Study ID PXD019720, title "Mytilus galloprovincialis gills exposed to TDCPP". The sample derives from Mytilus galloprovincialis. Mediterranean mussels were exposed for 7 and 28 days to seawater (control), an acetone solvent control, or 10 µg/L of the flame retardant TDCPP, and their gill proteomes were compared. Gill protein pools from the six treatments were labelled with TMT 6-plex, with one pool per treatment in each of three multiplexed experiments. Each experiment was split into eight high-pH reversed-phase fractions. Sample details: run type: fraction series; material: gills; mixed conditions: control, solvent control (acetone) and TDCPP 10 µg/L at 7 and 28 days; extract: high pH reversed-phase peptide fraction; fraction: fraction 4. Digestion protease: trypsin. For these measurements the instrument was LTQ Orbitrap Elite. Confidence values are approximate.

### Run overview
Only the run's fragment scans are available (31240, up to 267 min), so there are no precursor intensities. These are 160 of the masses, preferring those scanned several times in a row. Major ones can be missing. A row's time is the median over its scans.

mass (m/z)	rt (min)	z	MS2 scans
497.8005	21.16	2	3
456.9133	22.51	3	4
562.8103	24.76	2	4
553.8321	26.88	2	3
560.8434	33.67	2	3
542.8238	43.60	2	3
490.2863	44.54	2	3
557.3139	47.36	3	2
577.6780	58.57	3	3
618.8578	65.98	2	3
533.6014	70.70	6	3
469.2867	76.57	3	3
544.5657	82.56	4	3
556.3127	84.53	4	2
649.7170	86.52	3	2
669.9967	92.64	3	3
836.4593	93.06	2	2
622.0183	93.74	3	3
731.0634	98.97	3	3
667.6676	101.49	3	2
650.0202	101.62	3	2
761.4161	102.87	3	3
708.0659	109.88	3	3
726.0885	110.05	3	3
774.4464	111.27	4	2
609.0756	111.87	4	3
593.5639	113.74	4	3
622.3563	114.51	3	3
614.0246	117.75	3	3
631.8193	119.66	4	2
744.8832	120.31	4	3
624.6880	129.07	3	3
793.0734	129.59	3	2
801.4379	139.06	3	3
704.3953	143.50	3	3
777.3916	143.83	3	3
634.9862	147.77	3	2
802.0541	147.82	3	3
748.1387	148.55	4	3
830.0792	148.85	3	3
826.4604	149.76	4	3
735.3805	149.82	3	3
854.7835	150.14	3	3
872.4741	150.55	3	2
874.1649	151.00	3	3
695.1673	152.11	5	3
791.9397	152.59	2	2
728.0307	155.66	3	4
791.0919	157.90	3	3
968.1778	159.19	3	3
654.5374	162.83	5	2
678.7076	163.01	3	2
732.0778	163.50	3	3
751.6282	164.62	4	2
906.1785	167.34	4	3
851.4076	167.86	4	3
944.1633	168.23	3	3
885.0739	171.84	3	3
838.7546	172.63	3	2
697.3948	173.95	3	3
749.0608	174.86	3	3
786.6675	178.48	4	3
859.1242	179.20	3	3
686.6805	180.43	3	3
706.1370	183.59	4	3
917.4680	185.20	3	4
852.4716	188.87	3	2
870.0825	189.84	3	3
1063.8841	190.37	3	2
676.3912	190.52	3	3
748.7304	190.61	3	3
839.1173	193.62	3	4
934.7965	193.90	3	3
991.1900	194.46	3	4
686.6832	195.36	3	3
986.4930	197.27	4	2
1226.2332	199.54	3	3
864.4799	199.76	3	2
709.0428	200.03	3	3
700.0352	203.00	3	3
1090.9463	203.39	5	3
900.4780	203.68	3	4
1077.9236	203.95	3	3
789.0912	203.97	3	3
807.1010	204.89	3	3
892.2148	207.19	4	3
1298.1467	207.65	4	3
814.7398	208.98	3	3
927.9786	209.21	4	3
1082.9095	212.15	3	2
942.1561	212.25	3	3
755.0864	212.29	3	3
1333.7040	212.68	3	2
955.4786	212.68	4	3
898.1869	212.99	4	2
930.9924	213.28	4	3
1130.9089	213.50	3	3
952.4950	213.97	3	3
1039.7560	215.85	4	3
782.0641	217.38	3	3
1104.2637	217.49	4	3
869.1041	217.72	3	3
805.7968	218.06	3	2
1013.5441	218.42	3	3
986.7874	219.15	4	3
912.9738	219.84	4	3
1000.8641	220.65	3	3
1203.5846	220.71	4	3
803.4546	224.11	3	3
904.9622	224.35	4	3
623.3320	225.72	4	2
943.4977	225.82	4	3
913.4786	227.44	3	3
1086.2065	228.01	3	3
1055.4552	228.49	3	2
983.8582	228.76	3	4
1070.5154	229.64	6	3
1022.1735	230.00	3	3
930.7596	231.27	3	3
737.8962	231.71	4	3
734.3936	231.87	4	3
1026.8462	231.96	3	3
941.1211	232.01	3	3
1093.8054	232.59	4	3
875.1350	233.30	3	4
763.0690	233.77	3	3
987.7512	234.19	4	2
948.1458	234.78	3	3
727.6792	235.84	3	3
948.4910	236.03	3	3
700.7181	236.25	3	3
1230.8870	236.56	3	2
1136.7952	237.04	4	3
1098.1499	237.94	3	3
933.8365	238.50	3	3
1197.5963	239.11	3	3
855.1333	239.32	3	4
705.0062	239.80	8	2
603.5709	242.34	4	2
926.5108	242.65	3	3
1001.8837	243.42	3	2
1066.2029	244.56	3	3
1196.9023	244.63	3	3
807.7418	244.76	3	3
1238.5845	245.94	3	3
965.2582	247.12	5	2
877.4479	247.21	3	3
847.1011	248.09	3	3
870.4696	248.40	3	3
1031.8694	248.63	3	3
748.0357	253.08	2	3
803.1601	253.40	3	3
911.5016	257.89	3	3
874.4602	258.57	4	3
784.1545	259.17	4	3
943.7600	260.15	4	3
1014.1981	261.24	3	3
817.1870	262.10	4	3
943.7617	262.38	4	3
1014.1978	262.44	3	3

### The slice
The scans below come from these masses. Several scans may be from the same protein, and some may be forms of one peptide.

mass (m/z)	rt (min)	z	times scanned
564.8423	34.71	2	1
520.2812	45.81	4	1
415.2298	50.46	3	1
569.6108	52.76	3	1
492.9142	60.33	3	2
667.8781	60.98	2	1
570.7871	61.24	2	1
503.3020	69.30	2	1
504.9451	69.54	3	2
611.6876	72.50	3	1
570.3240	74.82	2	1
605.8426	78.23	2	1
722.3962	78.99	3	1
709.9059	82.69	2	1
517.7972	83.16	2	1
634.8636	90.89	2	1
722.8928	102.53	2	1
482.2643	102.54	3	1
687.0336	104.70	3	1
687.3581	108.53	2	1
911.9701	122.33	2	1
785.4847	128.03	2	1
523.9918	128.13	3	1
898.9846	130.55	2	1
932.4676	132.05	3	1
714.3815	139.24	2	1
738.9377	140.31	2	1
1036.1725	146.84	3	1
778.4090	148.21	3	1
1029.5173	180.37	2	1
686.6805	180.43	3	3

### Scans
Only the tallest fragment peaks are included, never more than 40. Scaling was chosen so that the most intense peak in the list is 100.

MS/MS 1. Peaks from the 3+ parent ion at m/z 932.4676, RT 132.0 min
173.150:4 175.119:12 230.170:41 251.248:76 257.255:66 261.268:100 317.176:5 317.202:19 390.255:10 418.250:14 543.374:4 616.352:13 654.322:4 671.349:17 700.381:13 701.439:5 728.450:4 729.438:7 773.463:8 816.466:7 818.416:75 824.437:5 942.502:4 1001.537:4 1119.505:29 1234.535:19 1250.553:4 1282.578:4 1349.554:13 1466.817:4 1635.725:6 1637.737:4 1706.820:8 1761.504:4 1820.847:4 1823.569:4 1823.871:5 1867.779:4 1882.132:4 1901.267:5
Labelled peaks: 175.119 = y1+, 671.349 = y6+, 818.416 = y7+, 1119.505 = y10+, 1234.535 = y11+, 1349.554 = y12+, 1706.820 = y13+, 317.202 = b1+, 418.250 = b2+, 616.352 = b4+, 729.438 = b5+, 816.466 = b6+, 654.322 = y6-NH3+, 390.255 = a2+, 701.439 = a5+, 230.170 = cleaved tag
Plausible peptides:
1) [TMT6plex]-STPTISWSK[TMT6plex]DDADDFPAAQER, 99%

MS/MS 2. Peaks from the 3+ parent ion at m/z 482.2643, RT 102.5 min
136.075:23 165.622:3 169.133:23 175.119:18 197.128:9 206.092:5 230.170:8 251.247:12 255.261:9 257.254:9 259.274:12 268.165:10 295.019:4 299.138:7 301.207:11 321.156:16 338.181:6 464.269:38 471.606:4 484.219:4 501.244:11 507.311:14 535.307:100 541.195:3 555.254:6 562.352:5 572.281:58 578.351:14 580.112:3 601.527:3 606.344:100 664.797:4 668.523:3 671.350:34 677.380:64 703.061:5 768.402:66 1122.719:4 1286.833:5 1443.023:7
Labelled peaks: 175.119 = y1+, 338.181 = y2+, 501.244 = y3+, 572.281 = y4+, 671.350 = y5+, 768.402 = y6+, 301.207 = b1+, 464.269 = b2+, 535.307 = b3+, 606.344 = b4+, 677.380 = b5+, 321.156 = y2-NH3+, 484.219 = y3-NH3+, 555.254 = y4-NH3+, 507.311 = a3+, 578.351 = a4+, 169.133 = PV-CO internal, 197.128 = PV internal, 268.165 = APV internal, 136.075 = immonium Y, 230.170 = cleaved tag
Plausible peptides:
1) [TMT6plex]-AYAAAPVAYYR, 99%

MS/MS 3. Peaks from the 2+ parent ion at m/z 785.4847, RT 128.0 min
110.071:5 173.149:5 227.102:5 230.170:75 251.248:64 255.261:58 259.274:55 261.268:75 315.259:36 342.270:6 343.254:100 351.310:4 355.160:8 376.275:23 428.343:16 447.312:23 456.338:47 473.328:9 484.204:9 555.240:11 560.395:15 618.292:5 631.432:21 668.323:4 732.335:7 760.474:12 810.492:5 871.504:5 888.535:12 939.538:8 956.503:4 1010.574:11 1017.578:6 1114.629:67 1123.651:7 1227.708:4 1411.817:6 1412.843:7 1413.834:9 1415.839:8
Labelled peaks: 376.275 = y1+, 447.312 = y2+, 560.395 = y3+, 631.432 = y4+, 760.474 = y5+, 888.535 = y6+, 1017.578 = y7+, 1114.629 = y8+, 1227.708 = y9+, 343.254 = b1+, 456.338 = b2+, 810.492 = b5+, 939.538 = b6+, 1010.574 = b7+, 1123.651 = b8+, 871.504 = y6-NH3+, 315.259 = a1+, 428.343 = a2+, 227.102 = PE internal, 355.160 = PEQ internal, 484.204 = PEQE internal, 555.240 = PEQEA internal, 668.323 = PEQEAL internal, 230.170 = cleaved tag
Plausible peptides:
1) [TMT6plex]-LIPEQEALAK[TMT6plex], 99%

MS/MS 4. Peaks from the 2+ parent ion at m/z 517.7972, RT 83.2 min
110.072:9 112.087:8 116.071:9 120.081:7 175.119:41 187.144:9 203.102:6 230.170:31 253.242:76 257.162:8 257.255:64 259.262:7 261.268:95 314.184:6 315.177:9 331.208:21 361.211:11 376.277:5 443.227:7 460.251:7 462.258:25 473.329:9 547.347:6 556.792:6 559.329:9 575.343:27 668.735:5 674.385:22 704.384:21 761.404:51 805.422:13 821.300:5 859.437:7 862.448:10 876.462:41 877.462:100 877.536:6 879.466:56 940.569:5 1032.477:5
Labelled peaks: 175.119 = y1+, 331.208 = y3+, 460.251 = y4+, 674.385 = y6+, 361.211 = b1+, 462.258 = b2+, 575.343 = b3+, 704.384 = b4+, 761.404 = b5+, 257.162 = y2-NH3+, 314.184 = y3-NH3+, 443.227 = y4-NH3+, 547.347 = a3+, 112.087 = immonium R-NH3, 230.170 = cleaved tag
Plausible peptides:
1) [TMT6plex]-MTIEGVR, 99%

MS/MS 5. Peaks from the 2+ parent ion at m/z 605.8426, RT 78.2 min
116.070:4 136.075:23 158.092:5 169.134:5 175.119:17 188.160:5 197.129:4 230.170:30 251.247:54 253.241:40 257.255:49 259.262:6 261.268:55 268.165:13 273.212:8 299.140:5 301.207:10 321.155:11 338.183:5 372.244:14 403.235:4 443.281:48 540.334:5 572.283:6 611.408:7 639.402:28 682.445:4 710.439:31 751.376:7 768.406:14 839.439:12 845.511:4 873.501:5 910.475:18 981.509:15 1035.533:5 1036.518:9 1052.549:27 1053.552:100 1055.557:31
Relative to scan 2, the neutral mass is about 234.10 Da lighter. Shared peaks include that scan's b1+, y1+, y2+, y4+ and y6+. Shifted by that mass: that scan's b4+ to 372.244 (b2+ here), b5+ to 443.281 (b3+ here).
Labelled peaks: 175.119 = y1+, 338.183 = y2+, 572.283 = y4+, 768.406 = y6+, 839.439 = y7+, 910.475 = y8+, 301.207 = b1+, 372.244 = b2+, 443.281 = b3+, 540.334 = b4+, 639.402 = b5+, 710.439 = b6+, 873.501 = b7+, 158.092 = y1-NH3+, 321.155 = y2-NH3+, 751.376 = y6-NH3+, 273.212 = a1+, 611.408 = a5+, 682.445 = a6+, 845.511 = a7+, 268.165 = APV internal, 136.075 = immonium Y, 230.170 = cleaved tag
Plausible peptides:
1) [TMT6plex]-AAAPVAYYR, 99%

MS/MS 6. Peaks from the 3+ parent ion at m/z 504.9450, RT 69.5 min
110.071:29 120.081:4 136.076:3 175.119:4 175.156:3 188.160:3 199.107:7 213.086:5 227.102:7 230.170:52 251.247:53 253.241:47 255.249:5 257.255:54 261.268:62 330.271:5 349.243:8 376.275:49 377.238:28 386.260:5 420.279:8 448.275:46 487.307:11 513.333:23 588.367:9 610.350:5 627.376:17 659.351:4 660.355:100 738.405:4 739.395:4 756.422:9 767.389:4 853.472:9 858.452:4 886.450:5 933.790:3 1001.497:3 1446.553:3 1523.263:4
Labelled peaks: 376.275 = y1+, 513.333 = y2+, 627.376 = y3+, 756.422 = y4+, 853.472 = y5+, 377.238 = b1+, 448.275 = b2+, 660.355 = b4+, 886.450 = b6+, 610.350 = y3-NH3+, 738.405 = y4-H2O+, 739.395 = b5-H2O+, 349.243 = a1+, 420.279 = a2+, 858.452 = a6+, 199.107 = PE-CO internal, 213.086 = PD internal, 227.102 = PE internal, 110.071 = immonium H, 120.081 = immonium F, 230.170 = cleaved tag
Plausible peptides:
1) [TMT6plex]-FAPDPENHK[TMT6plex], 99%

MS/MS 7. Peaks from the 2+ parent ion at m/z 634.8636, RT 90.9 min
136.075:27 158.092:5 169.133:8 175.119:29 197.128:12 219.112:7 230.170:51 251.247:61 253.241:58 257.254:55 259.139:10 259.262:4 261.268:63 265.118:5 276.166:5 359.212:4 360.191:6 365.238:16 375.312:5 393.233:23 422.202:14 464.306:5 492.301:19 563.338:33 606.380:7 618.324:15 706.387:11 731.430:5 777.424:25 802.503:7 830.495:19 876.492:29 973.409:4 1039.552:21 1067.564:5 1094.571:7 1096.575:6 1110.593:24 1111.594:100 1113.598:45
Labelled peaks: 175.119 = y1+, 276.166 = y2+, 706.387 = y6+, 777.424 = y7+, 876.492 = y8+, 393.233 = b1+, 492.301 = b2+, 563.338 = b3+, 731.430 = b5+, 830.495 = b6+, 158.092 = y1-NH3+, 259.139 = y2-NH3+, 422.202 = y3-NH3+, 618.324 = y5-NH3+, 365.238 = a1+, 464.306 = a2+, 802.503 = a6+, 360.191 = PVY internal, 136.075 = immonium Y, 230.170 = cleaved tag
Plausible peptides:
1) [TMT6plex]-YVAAPVYTR, 99%

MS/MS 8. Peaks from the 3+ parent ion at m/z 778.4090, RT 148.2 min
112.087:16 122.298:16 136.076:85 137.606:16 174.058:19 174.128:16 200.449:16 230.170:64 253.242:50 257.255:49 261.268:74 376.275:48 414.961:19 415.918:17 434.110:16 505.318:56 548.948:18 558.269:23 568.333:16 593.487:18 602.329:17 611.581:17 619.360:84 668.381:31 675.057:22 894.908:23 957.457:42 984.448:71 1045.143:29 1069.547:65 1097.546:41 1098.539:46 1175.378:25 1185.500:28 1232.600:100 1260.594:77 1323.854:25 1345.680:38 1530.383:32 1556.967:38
Labelled peaks: 376.275 = y1+, 505.318 = y2+, 619.360 = y3+, 174.058 = b1+, 558.269 = b4+, 984.448 = b8+, 1097.546 = b9+, 1260.594 = b10+, 602.329 = y3-NH3+, 1069.547 = a9+, 1232.600 = a10+, 112.087 = immonium R-NH3, 136.076 = immonium Y, 230.170 = cleaved tag
Plausible peptides:
1) [Acetyl]-MDIRPNQSIYINNLNEK[TMT6plex], 99%

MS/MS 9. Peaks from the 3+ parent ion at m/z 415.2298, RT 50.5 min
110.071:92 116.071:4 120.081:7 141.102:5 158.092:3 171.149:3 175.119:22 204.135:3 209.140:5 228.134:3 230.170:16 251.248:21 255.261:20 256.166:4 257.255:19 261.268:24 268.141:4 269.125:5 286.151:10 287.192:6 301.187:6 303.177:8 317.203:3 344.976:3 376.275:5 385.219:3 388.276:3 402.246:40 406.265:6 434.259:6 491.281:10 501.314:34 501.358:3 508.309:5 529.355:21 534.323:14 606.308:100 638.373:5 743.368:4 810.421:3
Labelled peaks: 175.119 = y1+, 303.177 = y2+, 402.246 = y3+, 501.314 = y4+, 638.373 = y5+, 810.421 = y7+, 287.192 = b1+, 434.259 = b2+, 491.281 = b3+, 606.308 = b4+, 743.368 = b5+, 158.092 = y1-NH3+, 286.151 = y2-NH3+, 385.219 = y3-NH3+, 406.265 = a2+, 228.134 = VQ internal, 110.071 = immonium H, 120.081 = immonium F, 230.170 = cleaved tag
Plausible peptides:
1) [TMT6plex]-GFGDHVVQR, 99%

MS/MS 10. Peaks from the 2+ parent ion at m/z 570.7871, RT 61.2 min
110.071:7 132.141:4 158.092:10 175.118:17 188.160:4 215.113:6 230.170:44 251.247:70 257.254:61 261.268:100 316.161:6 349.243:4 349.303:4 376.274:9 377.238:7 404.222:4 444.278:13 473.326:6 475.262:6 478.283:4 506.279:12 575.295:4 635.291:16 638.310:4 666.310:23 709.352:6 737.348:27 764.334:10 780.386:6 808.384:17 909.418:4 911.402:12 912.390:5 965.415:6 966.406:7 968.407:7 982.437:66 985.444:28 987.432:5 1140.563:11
Labelled peaks: 175.118 = y1+, 404.222 = y4+, 475.262 = y5+, 635.291 = y6+, 764.334 = y7+, 377.238 = b1+, 506.279 = b2+, 666.310 = b3+, 737.348 = b4+, 808.384 = b5+, 158.092 = y1-NH3+, 215.113 = y2-NH3+, 316.161 = y3-NH3+, 349.243 = a1+, 478.283 = a2+, 638.310 = a3+, 709.352 = a4+, 780.386 = a5+, 1140.563 = precursor+, 230.170 = cleaved tag
Plausible peptides:
1) [TMT6plex]-FEC[Carbamidomethyl]AATGR, 99%

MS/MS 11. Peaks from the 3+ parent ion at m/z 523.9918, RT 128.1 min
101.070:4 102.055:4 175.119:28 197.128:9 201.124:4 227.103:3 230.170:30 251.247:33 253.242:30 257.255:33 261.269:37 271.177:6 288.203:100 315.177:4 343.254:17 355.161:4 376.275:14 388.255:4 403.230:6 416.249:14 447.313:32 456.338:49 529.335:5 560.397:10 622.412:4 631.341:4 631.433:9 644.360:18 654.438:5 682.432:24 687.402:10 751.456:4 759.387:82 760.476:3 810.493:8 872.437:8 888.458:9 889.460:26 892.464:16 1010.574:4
Same neutral mass as scan 3, in a different charge state and at about the same time. Recurring here: scan 3's b2+, b5+, b7+, y1+, y2+, y3+, y4+ and y5+.
Labelled peaks: 376.275 = y1+, 447.313 = y2+, 560.397 = y3+, 631.433 = y4+, 760.476 = y5+, 343.254 = b1+, 456.338 = b2+, 682.432 = b4+, 810.493 = b5+, 1010.574 = b7+, 654.438 = a4+, 355.161 = PEQ internal, 101.070 = immonium Q, 102.055 = immonium E, 230.170 = cleaved tag
Plausible peptides:
1) [TMT6plex]-LIPEQEALAK[TMT6plex], 99%

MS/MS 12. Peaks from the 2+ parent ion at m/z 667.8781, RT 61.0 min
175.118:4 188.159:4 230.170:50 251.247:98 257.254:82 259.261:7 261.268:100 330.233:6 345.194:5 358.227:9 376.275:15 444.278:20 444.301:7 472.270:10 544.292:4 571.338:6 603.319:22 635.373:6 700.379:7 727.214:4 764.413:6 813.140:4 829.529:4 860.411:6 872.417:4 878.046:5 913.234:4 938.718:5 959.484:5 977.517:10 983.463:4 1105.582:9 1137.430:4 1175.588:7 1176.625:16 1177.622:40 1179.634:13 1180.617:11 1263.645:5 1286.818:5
Labelled peaks: 376.275 = y1+, 635.373 = y3+, 764.413 = y4+, 977.517 = y6+, 358.227 = b1+, 472.270 = b2+, 571.338 = b3+, 700.379 = b4+, 860.411 = b5+, 959.484 = b6+, 330.233 = a1+, 444.278 = a2+, 230.170 = cleaved tag
Plausible peptides:
1) [TMT6plex]-QNVEC[Carbamidomethyl]VK[TMT6plex], 99%

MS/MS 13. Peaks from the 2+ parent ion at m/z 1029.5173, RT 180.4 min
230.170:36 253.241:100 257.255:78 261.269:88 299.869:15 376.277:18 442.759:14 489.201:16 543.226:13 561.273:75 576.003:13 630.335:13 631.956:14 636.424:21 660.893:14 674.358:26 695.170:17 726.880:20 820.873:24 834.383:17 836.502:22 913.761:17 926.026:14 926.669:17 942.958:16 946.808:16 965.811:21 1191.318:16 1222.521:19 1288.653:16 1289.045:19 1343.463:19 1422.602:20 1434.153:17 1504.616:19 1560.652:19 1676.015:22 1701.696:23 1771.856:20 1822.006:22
Labelled peaks: 376.277 = y1+, 636.424 = y3+, 836.502 = y5+, 561.273 = b3+, 674.358 = b4+, 834.383 = b5+, 1222.521 = b8+, 1422.602 = b10+, 230.170 = cleaved tag
Plausible peptides:
1) [TMT6plex]-TDDIC[Carbamidomethyl]SWDAEFLK[TMT6plex], 99%

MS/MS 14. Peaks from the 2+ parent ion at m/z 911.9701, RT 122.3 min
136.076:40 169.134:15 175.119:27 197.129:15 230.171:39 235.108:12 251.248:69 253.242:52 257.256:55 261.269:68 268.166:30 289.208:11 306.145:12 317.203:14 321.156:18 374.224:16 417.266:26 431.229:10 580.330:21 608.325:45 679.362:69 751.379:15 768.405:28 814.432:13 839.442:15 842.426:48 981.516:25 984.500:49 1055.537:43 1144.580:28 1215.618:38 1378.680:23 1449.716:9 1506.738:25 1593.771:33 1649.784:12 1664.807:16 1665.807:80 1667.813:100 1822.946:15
Relative to scan 2, the neutral mass is about 378.15 Da heavier. Shared peaks include that scan's y1+ and y6+. Moved by the same mass: scan 2's b1+ to 679.362 (b5+ here), b2+ to 842.426 (b6+ here), b4+ to 984.500 (b8+ here), b5+ to 1055.537 (b9+ here).
Labelled peaks: 175.119 = y1+, 768.405 = y6+, 839.442 = y7+, 981.516 = y9+, 1144.580 = y10+, 1215.618 = y11+, 1378.680 = y12+, 1449.716 = y13+, 1506.738 = y14+, 317.203 = b1+, 374.224 = b2+, 608.325 = b4+, 679.362 = b5+, 842.426 = b6+, 984.500 = b8+, 1055.537 = b9+, 321.156 = y2-NH3+, 751.379 = y6-NH3+, 289.208 = a1+, 417.266 = a3+, 580.330 = a4+, 814.432 = a6+, 169.134 = PV-CO internal, 197.129 = PV internal, 235.108 = AY internal, 268.166 = APV internal, 306.145 = AYA internal, 431.229 = PVAY internal, 136.076 = immonium Y, 230.171 = cleaved tag
Plausible peptides:
1) [TMT6plex]-SGAYAYAAAPVAYYR, 99%

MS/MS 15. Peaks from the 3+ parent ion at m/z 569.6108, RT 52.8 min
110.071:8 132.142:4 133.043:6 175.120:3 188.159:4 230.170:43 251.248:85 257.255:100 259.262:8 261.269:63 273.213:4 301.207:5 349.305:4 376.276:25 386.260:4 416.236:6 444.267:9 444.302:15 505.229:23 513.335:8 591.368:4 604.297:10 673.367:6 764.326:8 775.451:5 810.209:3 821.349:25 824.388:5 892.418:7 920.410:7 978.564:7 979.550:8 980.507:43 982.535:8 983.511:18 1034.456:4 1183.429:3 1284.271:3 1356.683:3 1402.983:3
Labelled peaks: 376.276 = y1+, 513.335 = y2+, 673.367 = y3+, 505.229 = b2+, 604.297 = b3+, 764.326 = b4+, 821.349 = b5+, 920.410 = b6+, 1034.456 = b7+, 892.418 = a6+, 110.071 = immonium H, 133.043 = immonium C(cam), 230.170 = cleaved tag
Plausible peptides:
1) [TMT6plex]-C[Carbamidomethyl]DVC[Carbamidomethyl]GVNC[Carbamidomethyl]HK[TMT6plex], 99%

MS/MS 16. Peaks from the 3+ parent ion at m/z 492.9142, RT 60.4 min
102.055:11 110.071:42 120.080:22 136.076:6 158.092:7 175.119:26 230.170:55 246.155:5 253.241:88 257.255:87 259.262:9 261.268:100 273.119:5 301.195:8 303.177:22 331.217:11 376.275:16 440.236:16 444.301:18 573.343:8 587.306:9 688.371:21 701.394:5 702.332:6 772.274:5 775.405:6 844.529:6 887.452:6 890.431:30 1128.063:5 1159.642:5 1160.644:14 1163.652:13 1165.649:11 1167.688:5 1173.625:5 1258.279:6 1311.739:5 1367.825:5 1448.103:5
Labelled peaks: 175.119 = y1+, 246.155 = y2+, 303.177 = y3+, 440.236 = y4+, 587.306 = y5+, 702.332 = y6+, 331.217 = b1+, 444.301 = b2+, 573.343 = b3+, 688.371 = b4+, 775.405 = b5+, 890.431 = b6+, 158.092 = y1-NH3+, 102.055 = immonium E, 110.071 = immonium H, 120.080 = immonium F, 230.170 = cleaved tag
Plausible peptides:
1) [TMT6plex]-TIEDSDFHGAR, 99%

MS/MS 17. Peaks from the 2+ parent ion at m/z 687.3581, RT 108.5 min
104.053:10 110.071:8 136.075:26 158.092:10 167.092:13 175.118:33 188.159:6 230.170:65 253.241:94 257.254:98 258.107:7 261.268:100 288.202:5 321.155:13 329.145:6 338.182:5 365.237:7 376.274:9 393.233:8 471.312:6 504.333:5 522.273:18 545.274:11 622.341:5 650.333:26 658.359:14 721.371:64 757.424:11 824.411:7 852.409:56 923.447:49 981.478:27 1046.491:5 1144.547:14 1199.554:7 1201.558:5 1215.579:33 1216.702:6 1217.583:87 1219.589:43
Labelled peaks: 175.118 = y1+, 338.182 = y2+, 981.478 = y8+, 393.233 = b1+, 522.273 = b2+, 650.333 = b3+, 721.371 = b4+, 852.409 = b5+, 923.447 = b6+, 158.092 = y1-NH3+, 321.155 = y2-NH3+, 365.237 = a1+, 622.341 = a3+, 824.411 = a5+, 329.145 = EQA internal, 104.053 = immonium M, 136.075 = immonium Y, 230.170 = cleaved tag
Plausible peptides:
1) [TMT6plex]-YEQAMAIYR, 99%

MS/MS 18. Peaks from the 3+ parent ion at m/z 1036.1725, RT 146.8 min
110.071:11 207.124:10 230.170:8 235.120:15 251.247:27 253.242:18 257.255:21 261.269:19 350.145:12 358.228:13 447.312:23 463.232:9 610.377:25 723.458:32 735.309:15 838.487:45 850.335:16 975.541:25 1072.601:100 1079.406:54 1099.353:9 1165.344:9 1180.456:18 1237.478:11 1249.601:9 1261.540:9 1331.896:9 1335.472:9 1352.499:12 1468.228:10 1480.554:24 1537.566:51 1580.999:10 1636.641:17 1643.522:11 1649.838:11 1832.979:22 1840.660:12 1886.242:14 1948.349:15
Labelled peaks: 447.312 = y2+, 610.377 = y3+, 723.458 = y4+, 838.487 = y5+, 975.541 = y6+, 1072.601 = y7+, 358.228 = b2+, 735.309 = b5+, 850.335 = b6+, 1079.406 = b8+, 1180.456 = b9+, 1237.478 = b10+, 1352.499 = b11+, 1480.554 = b13+, 1537.566 = b14+, 1636.641 = b15+, 1335.472 = b11-NH3+, 207.124 = PH-CO internal, 235.120 = PH internal, 350.145 = PHD internal, 463.232 = IPHD internal, 110.071 = immonium H, 230.170 = cleaved tag
Plausible peptides:
1) [TMT6plex]-GAC[Carbamidomethyl]GC[Carbamidomethyl]DNDTGDGAGVITAIPHDLYAK[TMT6plex], 99%

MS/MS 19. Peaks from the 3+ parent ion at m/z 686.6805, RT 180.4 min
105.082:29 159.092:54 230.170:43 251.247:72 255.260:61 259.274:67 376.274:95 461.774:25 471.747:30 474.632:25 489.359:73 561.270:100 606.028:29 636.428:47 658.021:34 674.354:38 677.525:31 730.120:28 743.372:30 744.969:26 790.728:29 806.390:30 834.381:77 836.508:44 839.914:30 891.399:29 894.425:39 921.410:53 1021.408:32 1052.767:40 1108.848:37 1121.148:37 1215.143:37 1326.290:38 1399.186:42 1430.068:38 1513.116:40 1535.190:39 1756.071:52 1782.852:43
The same neutral mass as scan 13, at another charge and at about the same time. Shared peaks include scan 13's b3+, b4+, b5+, y1+, y3+ and y5+.
Labelled peaks: 376.274 = y1+, 489.359 = y2+, 636.428 = y3+, 836.508 = y5+, 561.270 = b3+, 674.354 = b4+, 834.381 = b5+, 921.410 = b6+, 806.390 = a5+, 159.092 = immonium W, 230.170 = cleaved tag
Plausible peptides:
1) [TMT6plex]-TDDIC[Carbamidomethyl]SWDAEFLK[TMT6plex], 99%

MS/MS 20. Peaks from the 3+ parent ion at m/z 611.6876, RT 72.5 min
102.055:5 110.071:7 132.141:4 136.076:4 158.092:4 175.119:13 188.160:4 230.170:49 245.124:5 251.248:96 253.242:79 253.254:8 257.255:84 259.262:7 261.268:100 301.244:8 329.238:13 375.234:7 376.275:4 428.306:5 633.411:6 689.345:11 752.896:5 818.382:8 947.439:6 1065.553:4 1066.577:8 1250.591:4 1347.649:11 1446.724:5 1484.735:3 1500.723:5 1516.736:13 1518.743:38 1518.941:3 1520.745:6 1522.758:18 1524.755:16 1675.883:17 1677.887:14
Labelled peaks: 175.119 = y1+, 375.234 = y3+, 947.439 = y8+, 329.238 = b1+, 428.306 = b2+, 158.092 = y1-NH3+, 245.124 = y2-NH3+, 301.244 = a1+, 102.055 = immonium E, 230.170 = cleaved tag
Plausible peptides:
1) [TMT6plex]-VVTK[TMT6plex]EEGQELSR, 90%

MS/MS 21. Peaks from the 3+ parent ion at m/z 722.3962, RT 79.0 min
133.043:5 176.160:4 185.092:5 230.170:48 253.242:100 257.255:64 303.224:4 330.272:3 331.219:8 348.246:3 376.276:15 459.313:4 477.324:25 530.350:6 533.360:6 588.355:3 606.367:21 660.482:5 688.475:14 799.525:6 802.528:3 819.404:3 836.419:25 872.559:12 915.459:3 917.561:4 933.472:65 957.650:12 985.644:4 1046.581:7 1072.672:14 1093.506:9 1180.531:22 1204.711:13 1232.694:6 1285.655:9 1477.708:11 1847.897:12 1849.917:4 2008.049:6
Labelled peaks: 376.276 = y1+, 477.324 = y2+, 606.367 = y3+, 836.419 = y5+, 933.472 = y6+, 1093.506 = y7+, 1180.531 = y8+, 1477.708 = y11+, 331.219 = b1+, 688.475 = b2+, 872.559 = b4+, 985.644 = b5+, 1072.672 = b6+, 1232.694 = b7+, 459.313 = y2-H2O+, 588.355 = y3-H2O+, 915.459 = y6-H2O+, 303.224 = a1+, 660.482 = a2+, 957.650 = a5+, 1204.711 = a7+, 185.092 = PS internal, 133.043 = immonium C(cam), 230.170 = cleaved tag
Plausible peptides:
1) [TMT6plex]-TK[TMT6plex]PSISC[Carbamidomethyl]PDDQ[Deamidated]TK[TMT6plex], 99%

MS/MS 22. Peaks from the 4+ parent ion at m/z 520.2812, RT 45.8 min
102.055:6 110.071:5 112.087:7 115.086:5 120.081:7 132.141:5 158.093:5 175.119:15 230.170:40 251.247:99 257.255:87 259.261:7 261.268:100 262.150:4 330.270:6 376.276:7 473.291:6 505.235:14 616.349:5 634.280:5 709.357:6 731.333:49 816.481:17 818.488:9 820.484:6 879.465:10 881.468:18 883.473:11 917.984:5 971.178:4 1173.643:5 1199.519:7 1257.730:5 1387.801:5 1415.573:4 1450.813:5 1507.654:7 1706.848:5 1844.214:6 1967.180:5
Labelled peaks: 175.119 = y1+, 262.150 = y2+, 505.235 = y4+, 634.280 = y5+, 731.333 = y6+, 158.093 = y1-NH3+, 1199.519 = y10-NH3+, 102.055 = immonium E, 112.087 = immonium R-NH3, 120.081 = immonium F, 230.170 = cleaved tag
Plausible peptides:
1) [TMT6plex]-K[TMT6plex]FQAEERPEENSR, 90%

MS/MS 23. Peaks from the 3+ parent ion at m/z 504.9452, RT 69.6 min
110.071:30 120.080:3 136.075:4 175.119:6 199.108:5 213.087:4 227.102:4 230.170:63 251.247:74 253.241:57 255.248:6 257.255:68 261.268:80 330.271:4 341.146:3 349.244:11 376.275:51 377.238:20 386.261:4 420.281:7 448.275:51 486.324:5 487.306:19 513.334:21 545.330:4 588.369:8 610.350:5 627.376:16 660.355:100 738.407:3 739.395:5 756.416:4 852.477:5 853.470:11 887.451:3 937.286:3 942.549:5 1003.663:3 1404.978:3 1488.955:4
Same precursor as scan 6 and at about the same time. Shared peaks include that scan's b1+, b2+, b4+, y1+, y2+, y3+, y4+ and y5+.
Labelled peaks: 376.275 = y1+, 513.334 = y2+, 627.376 = y3+, 756.416 = y4+, 853.470 = y5+, 377.238 = b1+, 448.275 = b2+, 545.330 = b3+, 660.355 = b4+, 610.350 = y3-NH3+, 738.407 = y4-H2O+, 739.395 = b5-H2O+, 349.244 = a1+, 420.281 = a2+, 199.108 = PE-CO internal, 213.087 = PD internal, 227.102 = PE internal, 341.146 = PEN internal, 110.071 = immonium H, 120.080 = immonium F, 230.170 = cleaved tag
Plausible peptides:
1) [TMT6plex]-FAPDPENHK[TMT6plex], 99%

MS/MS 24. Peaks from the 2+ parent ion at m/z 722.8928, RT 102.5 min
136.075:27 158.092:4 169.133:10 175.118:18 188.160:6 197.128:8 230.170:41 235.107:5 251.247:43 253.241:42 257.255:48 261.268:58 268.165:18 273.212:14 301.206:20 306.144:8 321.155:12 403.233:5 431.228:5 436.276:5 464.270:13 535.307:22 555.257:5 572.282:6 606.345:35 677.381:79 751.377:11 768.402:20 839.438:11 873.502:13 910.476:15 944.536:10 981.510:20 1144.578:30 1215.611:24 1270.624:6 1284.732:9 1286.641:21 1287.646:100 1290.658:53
The same neutral mass as scan 2, in a different charge state and at about the same time. Recurring here: scan 2's b1+, b2+, b3+, b4+, b5+, y1+, y4+ and y6+.
Labelled peaks: 175.118 = y1+, 572.282 = y4+, 768.402 = y6+, 839.438 = y7+, 910.476 = y8+, 981.510 = y9+, 1144.578 = y10+, 301.206 = b1+, 464.270 = b2+, 535.307 = b3+, 606.345 = b4+, 677.381 = b5+, 873.502 = b7+, 944.536 = b8+, 158.092 = y1-NH3+, 321.155 = y2-NH3+, 555.257 = y4-NH3+, 751.377 = y6-NH3+, 273.212 = a1+, 436.276 = a2+, 169.133 = PV-CO internal, 197.128 = PV internal, 235.107 = YA internal, 268.165 = APV internal, 306.144 = YAA internal, 431.228 = PVAY internal, 136.075 = immonium Y, 230.170 = cleaved tag
Plausible peptides:
1) [TMT6plex]-AYAAAPVAYYR, 99%

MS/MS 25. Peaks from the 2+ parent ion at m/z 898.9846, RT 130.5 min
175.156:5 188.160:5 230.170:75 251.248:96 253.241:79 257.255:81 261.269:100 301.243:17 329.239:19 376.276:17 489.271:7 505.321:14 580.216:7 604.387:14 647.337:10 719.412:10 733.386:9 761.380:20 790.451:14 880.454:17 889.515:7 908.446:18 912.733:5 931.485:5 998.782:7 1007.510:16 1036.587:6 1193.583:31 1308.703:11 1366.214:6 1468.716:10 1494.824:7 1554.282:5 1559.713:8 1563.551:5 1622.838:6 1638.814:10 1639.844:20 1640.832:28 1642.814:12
Labelled peaks: 376.276 = y1+, 505.321 = y2+, 604.387 = y3+, 719.412 = y4+, 790.451 = y5+, 889.515 = y6+, 1036.587 = y7+, 1308.703 = y10+, 1468.716 = y11+, 329.239 = b1+, 489.271 = b2+, 647.337 = b4+, 761.380 = b5+, 908.446 = b6+, 1007.510 = b7+, 1193.583 = b9+, 301.243 = a1+, 733.386 = a5+, 880.454 = a6+, 230.170 = cleaved tag
Plausible peptides:
1) [TMT6plex]-VC[Carbamidomethyl]GTNFVADVEK[TMT6plex], 99%

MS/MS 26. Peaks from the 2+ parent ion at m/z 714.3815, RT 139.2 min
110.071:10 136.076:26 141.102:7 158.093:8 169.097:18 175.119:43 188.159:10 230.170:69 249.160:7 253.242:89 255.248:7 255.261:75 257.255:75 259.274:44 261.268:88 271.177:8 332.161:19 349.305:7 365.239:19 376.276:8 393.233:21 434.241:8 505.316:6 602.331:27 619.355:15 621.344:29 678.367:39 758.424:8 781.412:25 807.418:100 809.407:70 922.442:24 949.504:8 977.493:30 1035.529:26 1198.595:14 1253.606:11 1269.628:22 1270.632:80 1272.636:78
Labelled peaks: 175.119 = y1+, 619.355 = y5+, 807.418 = y7+, 922.442 = y8+, 1035.529 = y9+, 393.233 = b1+, 621.344 = b3+, 678.367 = b4+, 809.407 = b5+, 977.493 = b7+, 158.093 = y1-NH3+, 271.177 = y2-NH3+, 434.241 = y3-NH3+, 602.331 = y5-NH3+, 365.239 = a1+, 781.412 = a5+, 949.504 = a7+, 332.161 = PAY internal, 136.076 = immonium Y, 230.170 = cleaved tag
Plausible peptides:
1) [TMT6plex]-YIDGMPAYLR, 99%

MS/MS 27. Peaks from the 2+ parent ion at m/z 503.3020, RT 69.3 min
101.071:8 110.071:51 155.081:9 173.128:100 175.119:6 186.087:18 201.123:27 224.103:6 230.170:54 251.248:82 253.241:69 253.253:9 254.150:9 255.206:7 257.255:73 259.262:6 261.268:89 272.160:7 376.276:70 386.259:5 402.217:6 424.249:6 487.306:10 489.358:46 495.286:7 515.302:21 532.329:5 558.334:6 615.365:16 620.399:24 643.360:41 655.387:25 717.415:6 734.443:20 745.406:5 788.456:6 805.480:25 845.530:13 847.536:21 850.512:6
Labelled peaks: 376.276 = y1+, 489.358 = y2+, 620.399 = y3+, 734.443 = y4+, 805.480 = y5+, 201.123 = b2+, 272.160 = b3+, 717.415 = y4-NH3+, 788.456 = y5-NH3+, 254.150 = b3-H2O+, 173.128 = a2+, 230.170 = cleaved tag
Plausible peptides:
1) TVANMIK[TMT6plex], 99%

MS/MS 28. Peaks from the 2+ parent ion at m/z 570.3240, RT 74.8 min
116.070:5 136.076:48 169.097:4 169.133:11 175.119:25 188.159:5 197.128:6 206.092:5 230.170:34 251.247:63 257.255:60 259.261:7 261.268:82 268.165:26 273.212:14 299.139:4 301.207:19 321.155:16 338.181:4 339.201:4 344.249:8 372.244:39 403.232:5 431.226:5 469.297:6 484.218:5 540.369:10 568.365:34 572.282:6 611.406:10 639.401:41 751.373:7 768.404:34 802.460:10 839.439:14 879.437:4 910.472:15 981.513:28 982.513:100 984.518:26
Against scan 5, this peptide measures about 71.04 Da lighter. Recurring here: that scan's b1+, b2+, y1+, y2+, y4+, y6+ and y7+. Shifted by that mass: scan 5's b4+ to 469.297 (b3+ here), b5+ to 568.365 (b4+ here), b6+ to 639.401 (b5+ here), b7+ to 802.460 (b6+ here).
Labelled peaks: 175.119 = y1+, 338.181 = y2+, 572.282 = y4+, 768.404 = y6+, 839.439 = y7+, 301.207 = b1+, 372.244 = b2+, 469.297 = b3+, 568.365 = b4+, 639.401 = b5+, 802.460 = b6+, 321.155 = y2-NH3+, 484.218 = y3-NH3+, 751.373 = y6-NH3+, 273.212 = a1+, 344.249 = a2+, 540.369 = a4+, 611.406 = a5+, 268.165 = APV internal, 339.201 = APVA internal, 431.226 = PVAY internal, 136.076 = immonium Y, 230.170 = cleaved tag
Plausible peptides:
1) [TMT6plex]-AAPVAYYR, 99%

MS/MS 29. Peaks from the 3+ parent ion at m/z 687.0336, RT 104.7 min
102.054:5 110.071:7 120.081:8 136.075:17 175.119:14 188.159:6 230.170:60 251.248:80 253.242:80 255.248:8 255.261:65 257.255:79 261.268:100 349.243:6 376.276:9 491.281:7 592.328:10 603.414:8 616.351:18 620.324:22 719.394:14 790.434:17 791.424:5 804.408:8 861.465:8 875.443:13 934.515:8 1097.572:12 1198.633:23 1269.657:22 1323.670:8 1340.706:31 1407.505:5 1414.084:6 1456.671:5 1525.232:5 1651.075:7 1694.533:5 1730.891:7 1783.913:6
Labelled peaks: 175.119 = y1+, 603.414 = y3+, 934.515 = y6+, 1097.572 = y7+, 1198.633 = y8+, 1269.657 = y9+, 1340.706 = y10+, 491.281 = b2+, 620.324 = b3+, 719.394 = b4+, 790.434 = b5+, 861.465 = b6+, 1456.671 = b11+, 1323.670 = y10-NH3+, 349.243 = a1+, 592.328 = a3+, 102.054 = immonium E, 120.081 = immonium F, 136.075 = immonium Y, 230.170 = cleaved tag
Plausible peptides:
1) [TMT6plex]-FNEVAATYSEDK[TMT6plex]AR, 99%

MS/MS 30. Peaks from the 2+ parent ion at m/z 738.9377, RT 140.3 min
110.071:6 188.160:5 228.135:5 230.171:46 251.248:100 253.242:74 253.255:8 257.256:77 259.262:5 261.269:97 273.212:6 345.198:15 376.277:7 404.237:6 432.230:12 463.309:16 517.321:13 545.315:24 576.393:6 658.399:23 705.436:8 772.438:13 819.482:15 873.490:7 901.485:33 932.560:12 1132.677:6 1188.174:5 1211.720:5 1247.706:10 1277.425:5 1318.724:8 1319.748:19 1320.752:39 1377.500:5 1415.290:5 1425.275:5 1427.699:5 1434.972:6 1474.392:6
Labelled peaks: 376.277 = y1+, 463.309 = y2+, 576.393 = y3+, 705.436 = y4+, 819.482 = y5+, 932.560 = y6+, 1132.677 = y8+, 345.198 = b1+, 432.230 = b2+, 545.315 = b3+, 658.399 = b4+, 772.438 = b5+, 901.485 = b6+, 404.237 = a2+, 517.321 = a3+, 873.490 = a6+, 230.171 = cleaved tag
Plausible peptides:
1) [TMT6plex]-DSLLNELSK[TMT6plex], 99%

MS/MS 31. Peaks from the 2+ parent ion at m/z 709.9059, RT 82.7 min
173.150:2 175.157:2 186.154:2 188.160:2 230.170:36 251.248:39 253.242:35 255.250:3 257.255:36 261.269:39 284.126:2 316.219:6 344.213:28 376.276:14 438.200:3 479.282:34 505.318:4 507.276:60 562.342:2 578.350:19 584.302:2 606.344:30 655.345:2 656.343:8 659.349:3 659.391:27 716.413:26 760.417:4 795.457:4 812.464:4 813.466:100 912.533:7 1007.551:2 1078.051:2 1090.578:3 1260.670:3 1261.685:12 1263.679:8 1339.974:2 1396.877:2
Labelled peaks: 376.276 = y1+, 505.318 = y2+, 562.342 = y3+, 659.391 = y4+, 716.413 = y5+, 813.466 = y6+, 912.533 = y7+, 344.213 = b1+, 507.276 = b2+, 606.344 = b3+, 760.417 = b5+, 795.457 = y6-H2O+, 316.219 = a1+, 479.282 = a2+, 578.350 = a3+, 284.126 = PGE internal, 438.200 = PGPGE internal, 230.170 = cleaved tag
Plausible peptides:
1) [TMT6plex]-NYVPGPGEK[TMT6plex], 99%

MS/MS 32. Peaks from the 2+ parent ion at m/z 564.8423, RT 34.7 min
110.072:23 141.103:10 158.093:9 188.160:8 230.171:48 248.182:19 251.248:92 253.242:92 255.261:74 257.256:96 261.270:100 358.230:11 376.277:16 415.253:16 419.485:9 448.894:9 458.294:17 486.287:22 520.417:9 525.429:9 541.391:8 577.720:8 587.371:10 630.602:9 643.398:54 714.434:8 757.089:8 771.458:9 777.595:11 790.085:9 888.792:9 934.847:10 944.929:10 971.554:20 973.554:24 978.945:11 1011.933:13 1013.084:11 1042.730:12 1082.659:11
Labelled peaks: 376.277 = y1+, 643.398 = y4+, 714.434 = y5+, 771.458 = y6+, 358.230 = b1+, 415.253 = b2+, 486.287 = b3+, 458.294 = a3+, 230.171 = cleaved tag
Plausible peptides:
1) [TMT6plex]-QGAP[Oxidation]GPK[TMT6plex], 55%
2) something else, 45%

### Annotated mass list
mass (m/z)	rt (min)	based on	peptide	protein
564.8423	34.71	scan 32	[TMT6plex]-QGAP[Oxidation]GPK[TMT6plex] (uncertain)	Collagen, type IV, alpha (A0A8B6EZ83), if the peptide is right
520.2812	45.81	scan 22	[TMT6plex]-K[TMT6plex]FQAEERPEENSR	Ras-related protein R-Ras2 (A0A8B6G4F1)
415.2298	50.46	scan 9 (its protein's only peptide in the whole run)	[TMT6plex]-GFGDHVVQR	Uncharacterized protein (A0A8B6CSX2) (rests on one peptide)
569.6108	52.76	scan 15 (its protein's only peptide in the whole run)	[TMT6plex]-C[Carbamidomethyl]DVC[Carbamidomethyl]GVNC[Carbamidomethyl]HK[TMT6plex]	protein kinase C (A0A8B6HM84) (rests on one peptide)
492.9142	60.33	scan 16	[TMT6plex]-TIEDSDFHGAR	Protein BCCIP homolog (A0A8B6EEX1)
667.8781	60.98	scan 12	[TMT6plex]-QNVEC[Carbamidomethyl]VK[TMT6plex]	Protein BCCIP homolog (A0A8B6EEX1)
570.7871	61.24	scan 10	[TMT6plex]-FEC[Carbamidomethyl]AATGR	Ig-like domain-containing protein (A0A8B6DZ33)
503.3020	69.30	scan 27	TVANMIK[TMT6plex]	S-phase kinase-associated protein 1 (A0A8B6F7R2)
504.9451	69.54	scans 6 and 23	[TMT6plex]-FAPDPENHK[TMT6plex]	glutamate synthase (ferredoxin) (A0A8B6E3G0)
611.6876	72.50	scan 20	[TMT6plex]-VVTK[TMT6plex]EEGQELSR	Ras-related protein R-Ras2 (A0A8B6G4F1)
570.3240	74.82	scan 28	[TMT6plex]-AAPVAYYR	Collagen, type IV, alpha (A0A8B6EZ83)
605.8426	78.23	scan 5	[TMT6plex]-AAAPVAYYR	Collagen, type IV, alpha (A0A8B6EZ83)
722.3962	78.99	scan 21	[TMT6plex]-TK[TMT6plex]PSISC[Carbamidomethyl]PDDQ[Deamidated]TK[TMT6plex]	Laminin G domain-containing protein (A0A8B6CD52)
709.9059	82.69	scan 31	[TMT6plex]-NYVPGPGEK[TMT6plex]	High mobility group protein B1 (A0A8B6H1K1)
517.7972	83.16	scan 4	[TMT6plex]-MTIEGVR	Metalloendopeptidase (A0A8B6E910)
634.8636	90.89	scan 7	[TMT6plex]-YVAAPVYTR	Collagen, type IV, alpha (A0A8B6EZ83)
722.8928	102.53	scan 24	[TMT6plex]-AYAAAPVAYYR	Collagen, type IV, alpha (A0A8B6EZ83)
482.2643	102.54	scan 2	[TMT6plex]-AYAAAPVAYYR	Collagen, type IV, alpha (A0A8B6EZ83)
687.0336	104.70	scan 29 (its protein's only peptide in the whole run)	[TMT6plex]-FNEVAATYSEDK[TMT6plex]AR	Peptidyl-prolyl cis-trans isomerase (A0A8B6GFX5) (rests on one peptide)
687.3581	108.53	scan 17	[TMT6plex]-YEQAMAIYR	High mobility group protein B1 (A0A8B6H1K1)
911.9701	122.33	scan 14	[TMT6plex]-SGAYAYAAAPVAYYR	Collagen, type IV, alpha (A0A8B6EZ83)
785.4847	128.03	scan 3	[TMT6plex]-LIPEQEALAK[TMT6plex]	a variant or close relative of Metalloendopeptidase (A0A8B6E910)
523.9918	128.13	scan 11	[TMT6plex]-LIPEQEALAK[TMT6plex]	a variant or close relative of Metalloendopeptidase (A0A8B6E910)
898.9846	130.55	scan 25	[TMT6plex]-VC[Carbamidomethyl]GTNFVADVEK[TMT6plex]	Metalloendopeptidase (A0A8B6E910)
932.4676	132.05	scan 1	[TMT6plex]-STPTISWSK[TMT6plex]DDADDFPAAQER	Ig-like domain-containing protein (A0A8B6DZ33)
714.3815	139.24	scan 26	[TMT6plex]-YIDGMPAYLR	Laminin G domain-containing protein (A0A8B6CD52)
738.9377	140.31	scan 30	[TMT6plex]-DSLLNELSK[TMT6plex]	Uncharacterized protein (A0A8B6CQ38)
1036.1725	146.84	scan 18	[TMT6plex]-GAC[Carbamidomethyl]GC[Carbamidomethyl]DNDTGDGAGVITAIPHDLYAK[TMT6plex]	glutamate synthase (ferredoxin) (A0A8B6E3G0)
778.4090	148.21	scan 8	[Acetyl]-MDIRPNQSIYINNLNEK[TMT6plex]	U1 small nuclear ribonucleoprotein A (A0A8B6CJM7)
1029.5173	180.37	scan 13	[TMT6plex]-TDDIC[Carbamidomethyl]SWDAEFLK[TMT6plex]	S-phase kinase-associated protein 1 (A0A8B6F7R2)
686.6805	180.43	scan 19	[TMT6plex]-TDDIC[Carbamidomethyl]SWDAEFLK[TMT6plex]	S-phase kinase-associated protein 1 (A0A8B6F7R2)

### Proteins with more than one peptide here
- Scans 1 and 10: 2 peptides of Ig-like domain-containing protein (MGAL_10B037132, A0A8B6DZ33). These scans cover residues 258-286 of its 339 residues.
- Scans 2, 5, 7, 14, 24 and 28: 5 peptides of Collagen, type IV, alpha (MGAL_10B056450, A0A8B6EZ83). These scans cover residues 66-80 and 280-288 of its 292 residues. Scan 32 may belong here too.
- Scans 3, 4, 11 and 25: 3 peptides of Metalloendopeptidase (MGAL_10B089820, A0A8B6E910) or of its close relatives.
- Scans 6, 18 and 23: 2 peptides of glutamate synthase (ferredoxin) (MGAL_10B086331, A0A8B6E3G0). These scans cover residues 58-83 and 1250-1258 of its 1465 residues.
- Scans 12 and 16: 2 peptides of Protein BCCIP homolog (MGAL_10B076697, A0A8B6EEX1). These scans cover residues 54-64 and 129-135 of its 292 residues.
- Scans 13, 19 and 27: 2 peptides of S-phase kinase-associated protein 1 (MGAL_10B091000, A0A8B6F7R2). These scans cover residues 81-93 and 121-127 of its 162 residues.
- Scans 17 and 31: 2 peptides of High mobility group protein B1 (MGAL_10B077304, A0A8B6H1K1). These scans cover residues 76-84 and 155-163 of its 205 residues.
- Scans 20 and 22: 2 peptides of Ras-related protein R-Ras2 (MGAL_10B006939, A0A8B6G4F1). These scans cover residues 135-146 and 176-188 of its 202 residues.
- Scans 21 and 26: 2 peptides of Laminin G domain-containing protein (MGAL_10B092396A, A0A8B6CD52). These scans cover residues 4-13 and 211-223 of its 352 residues.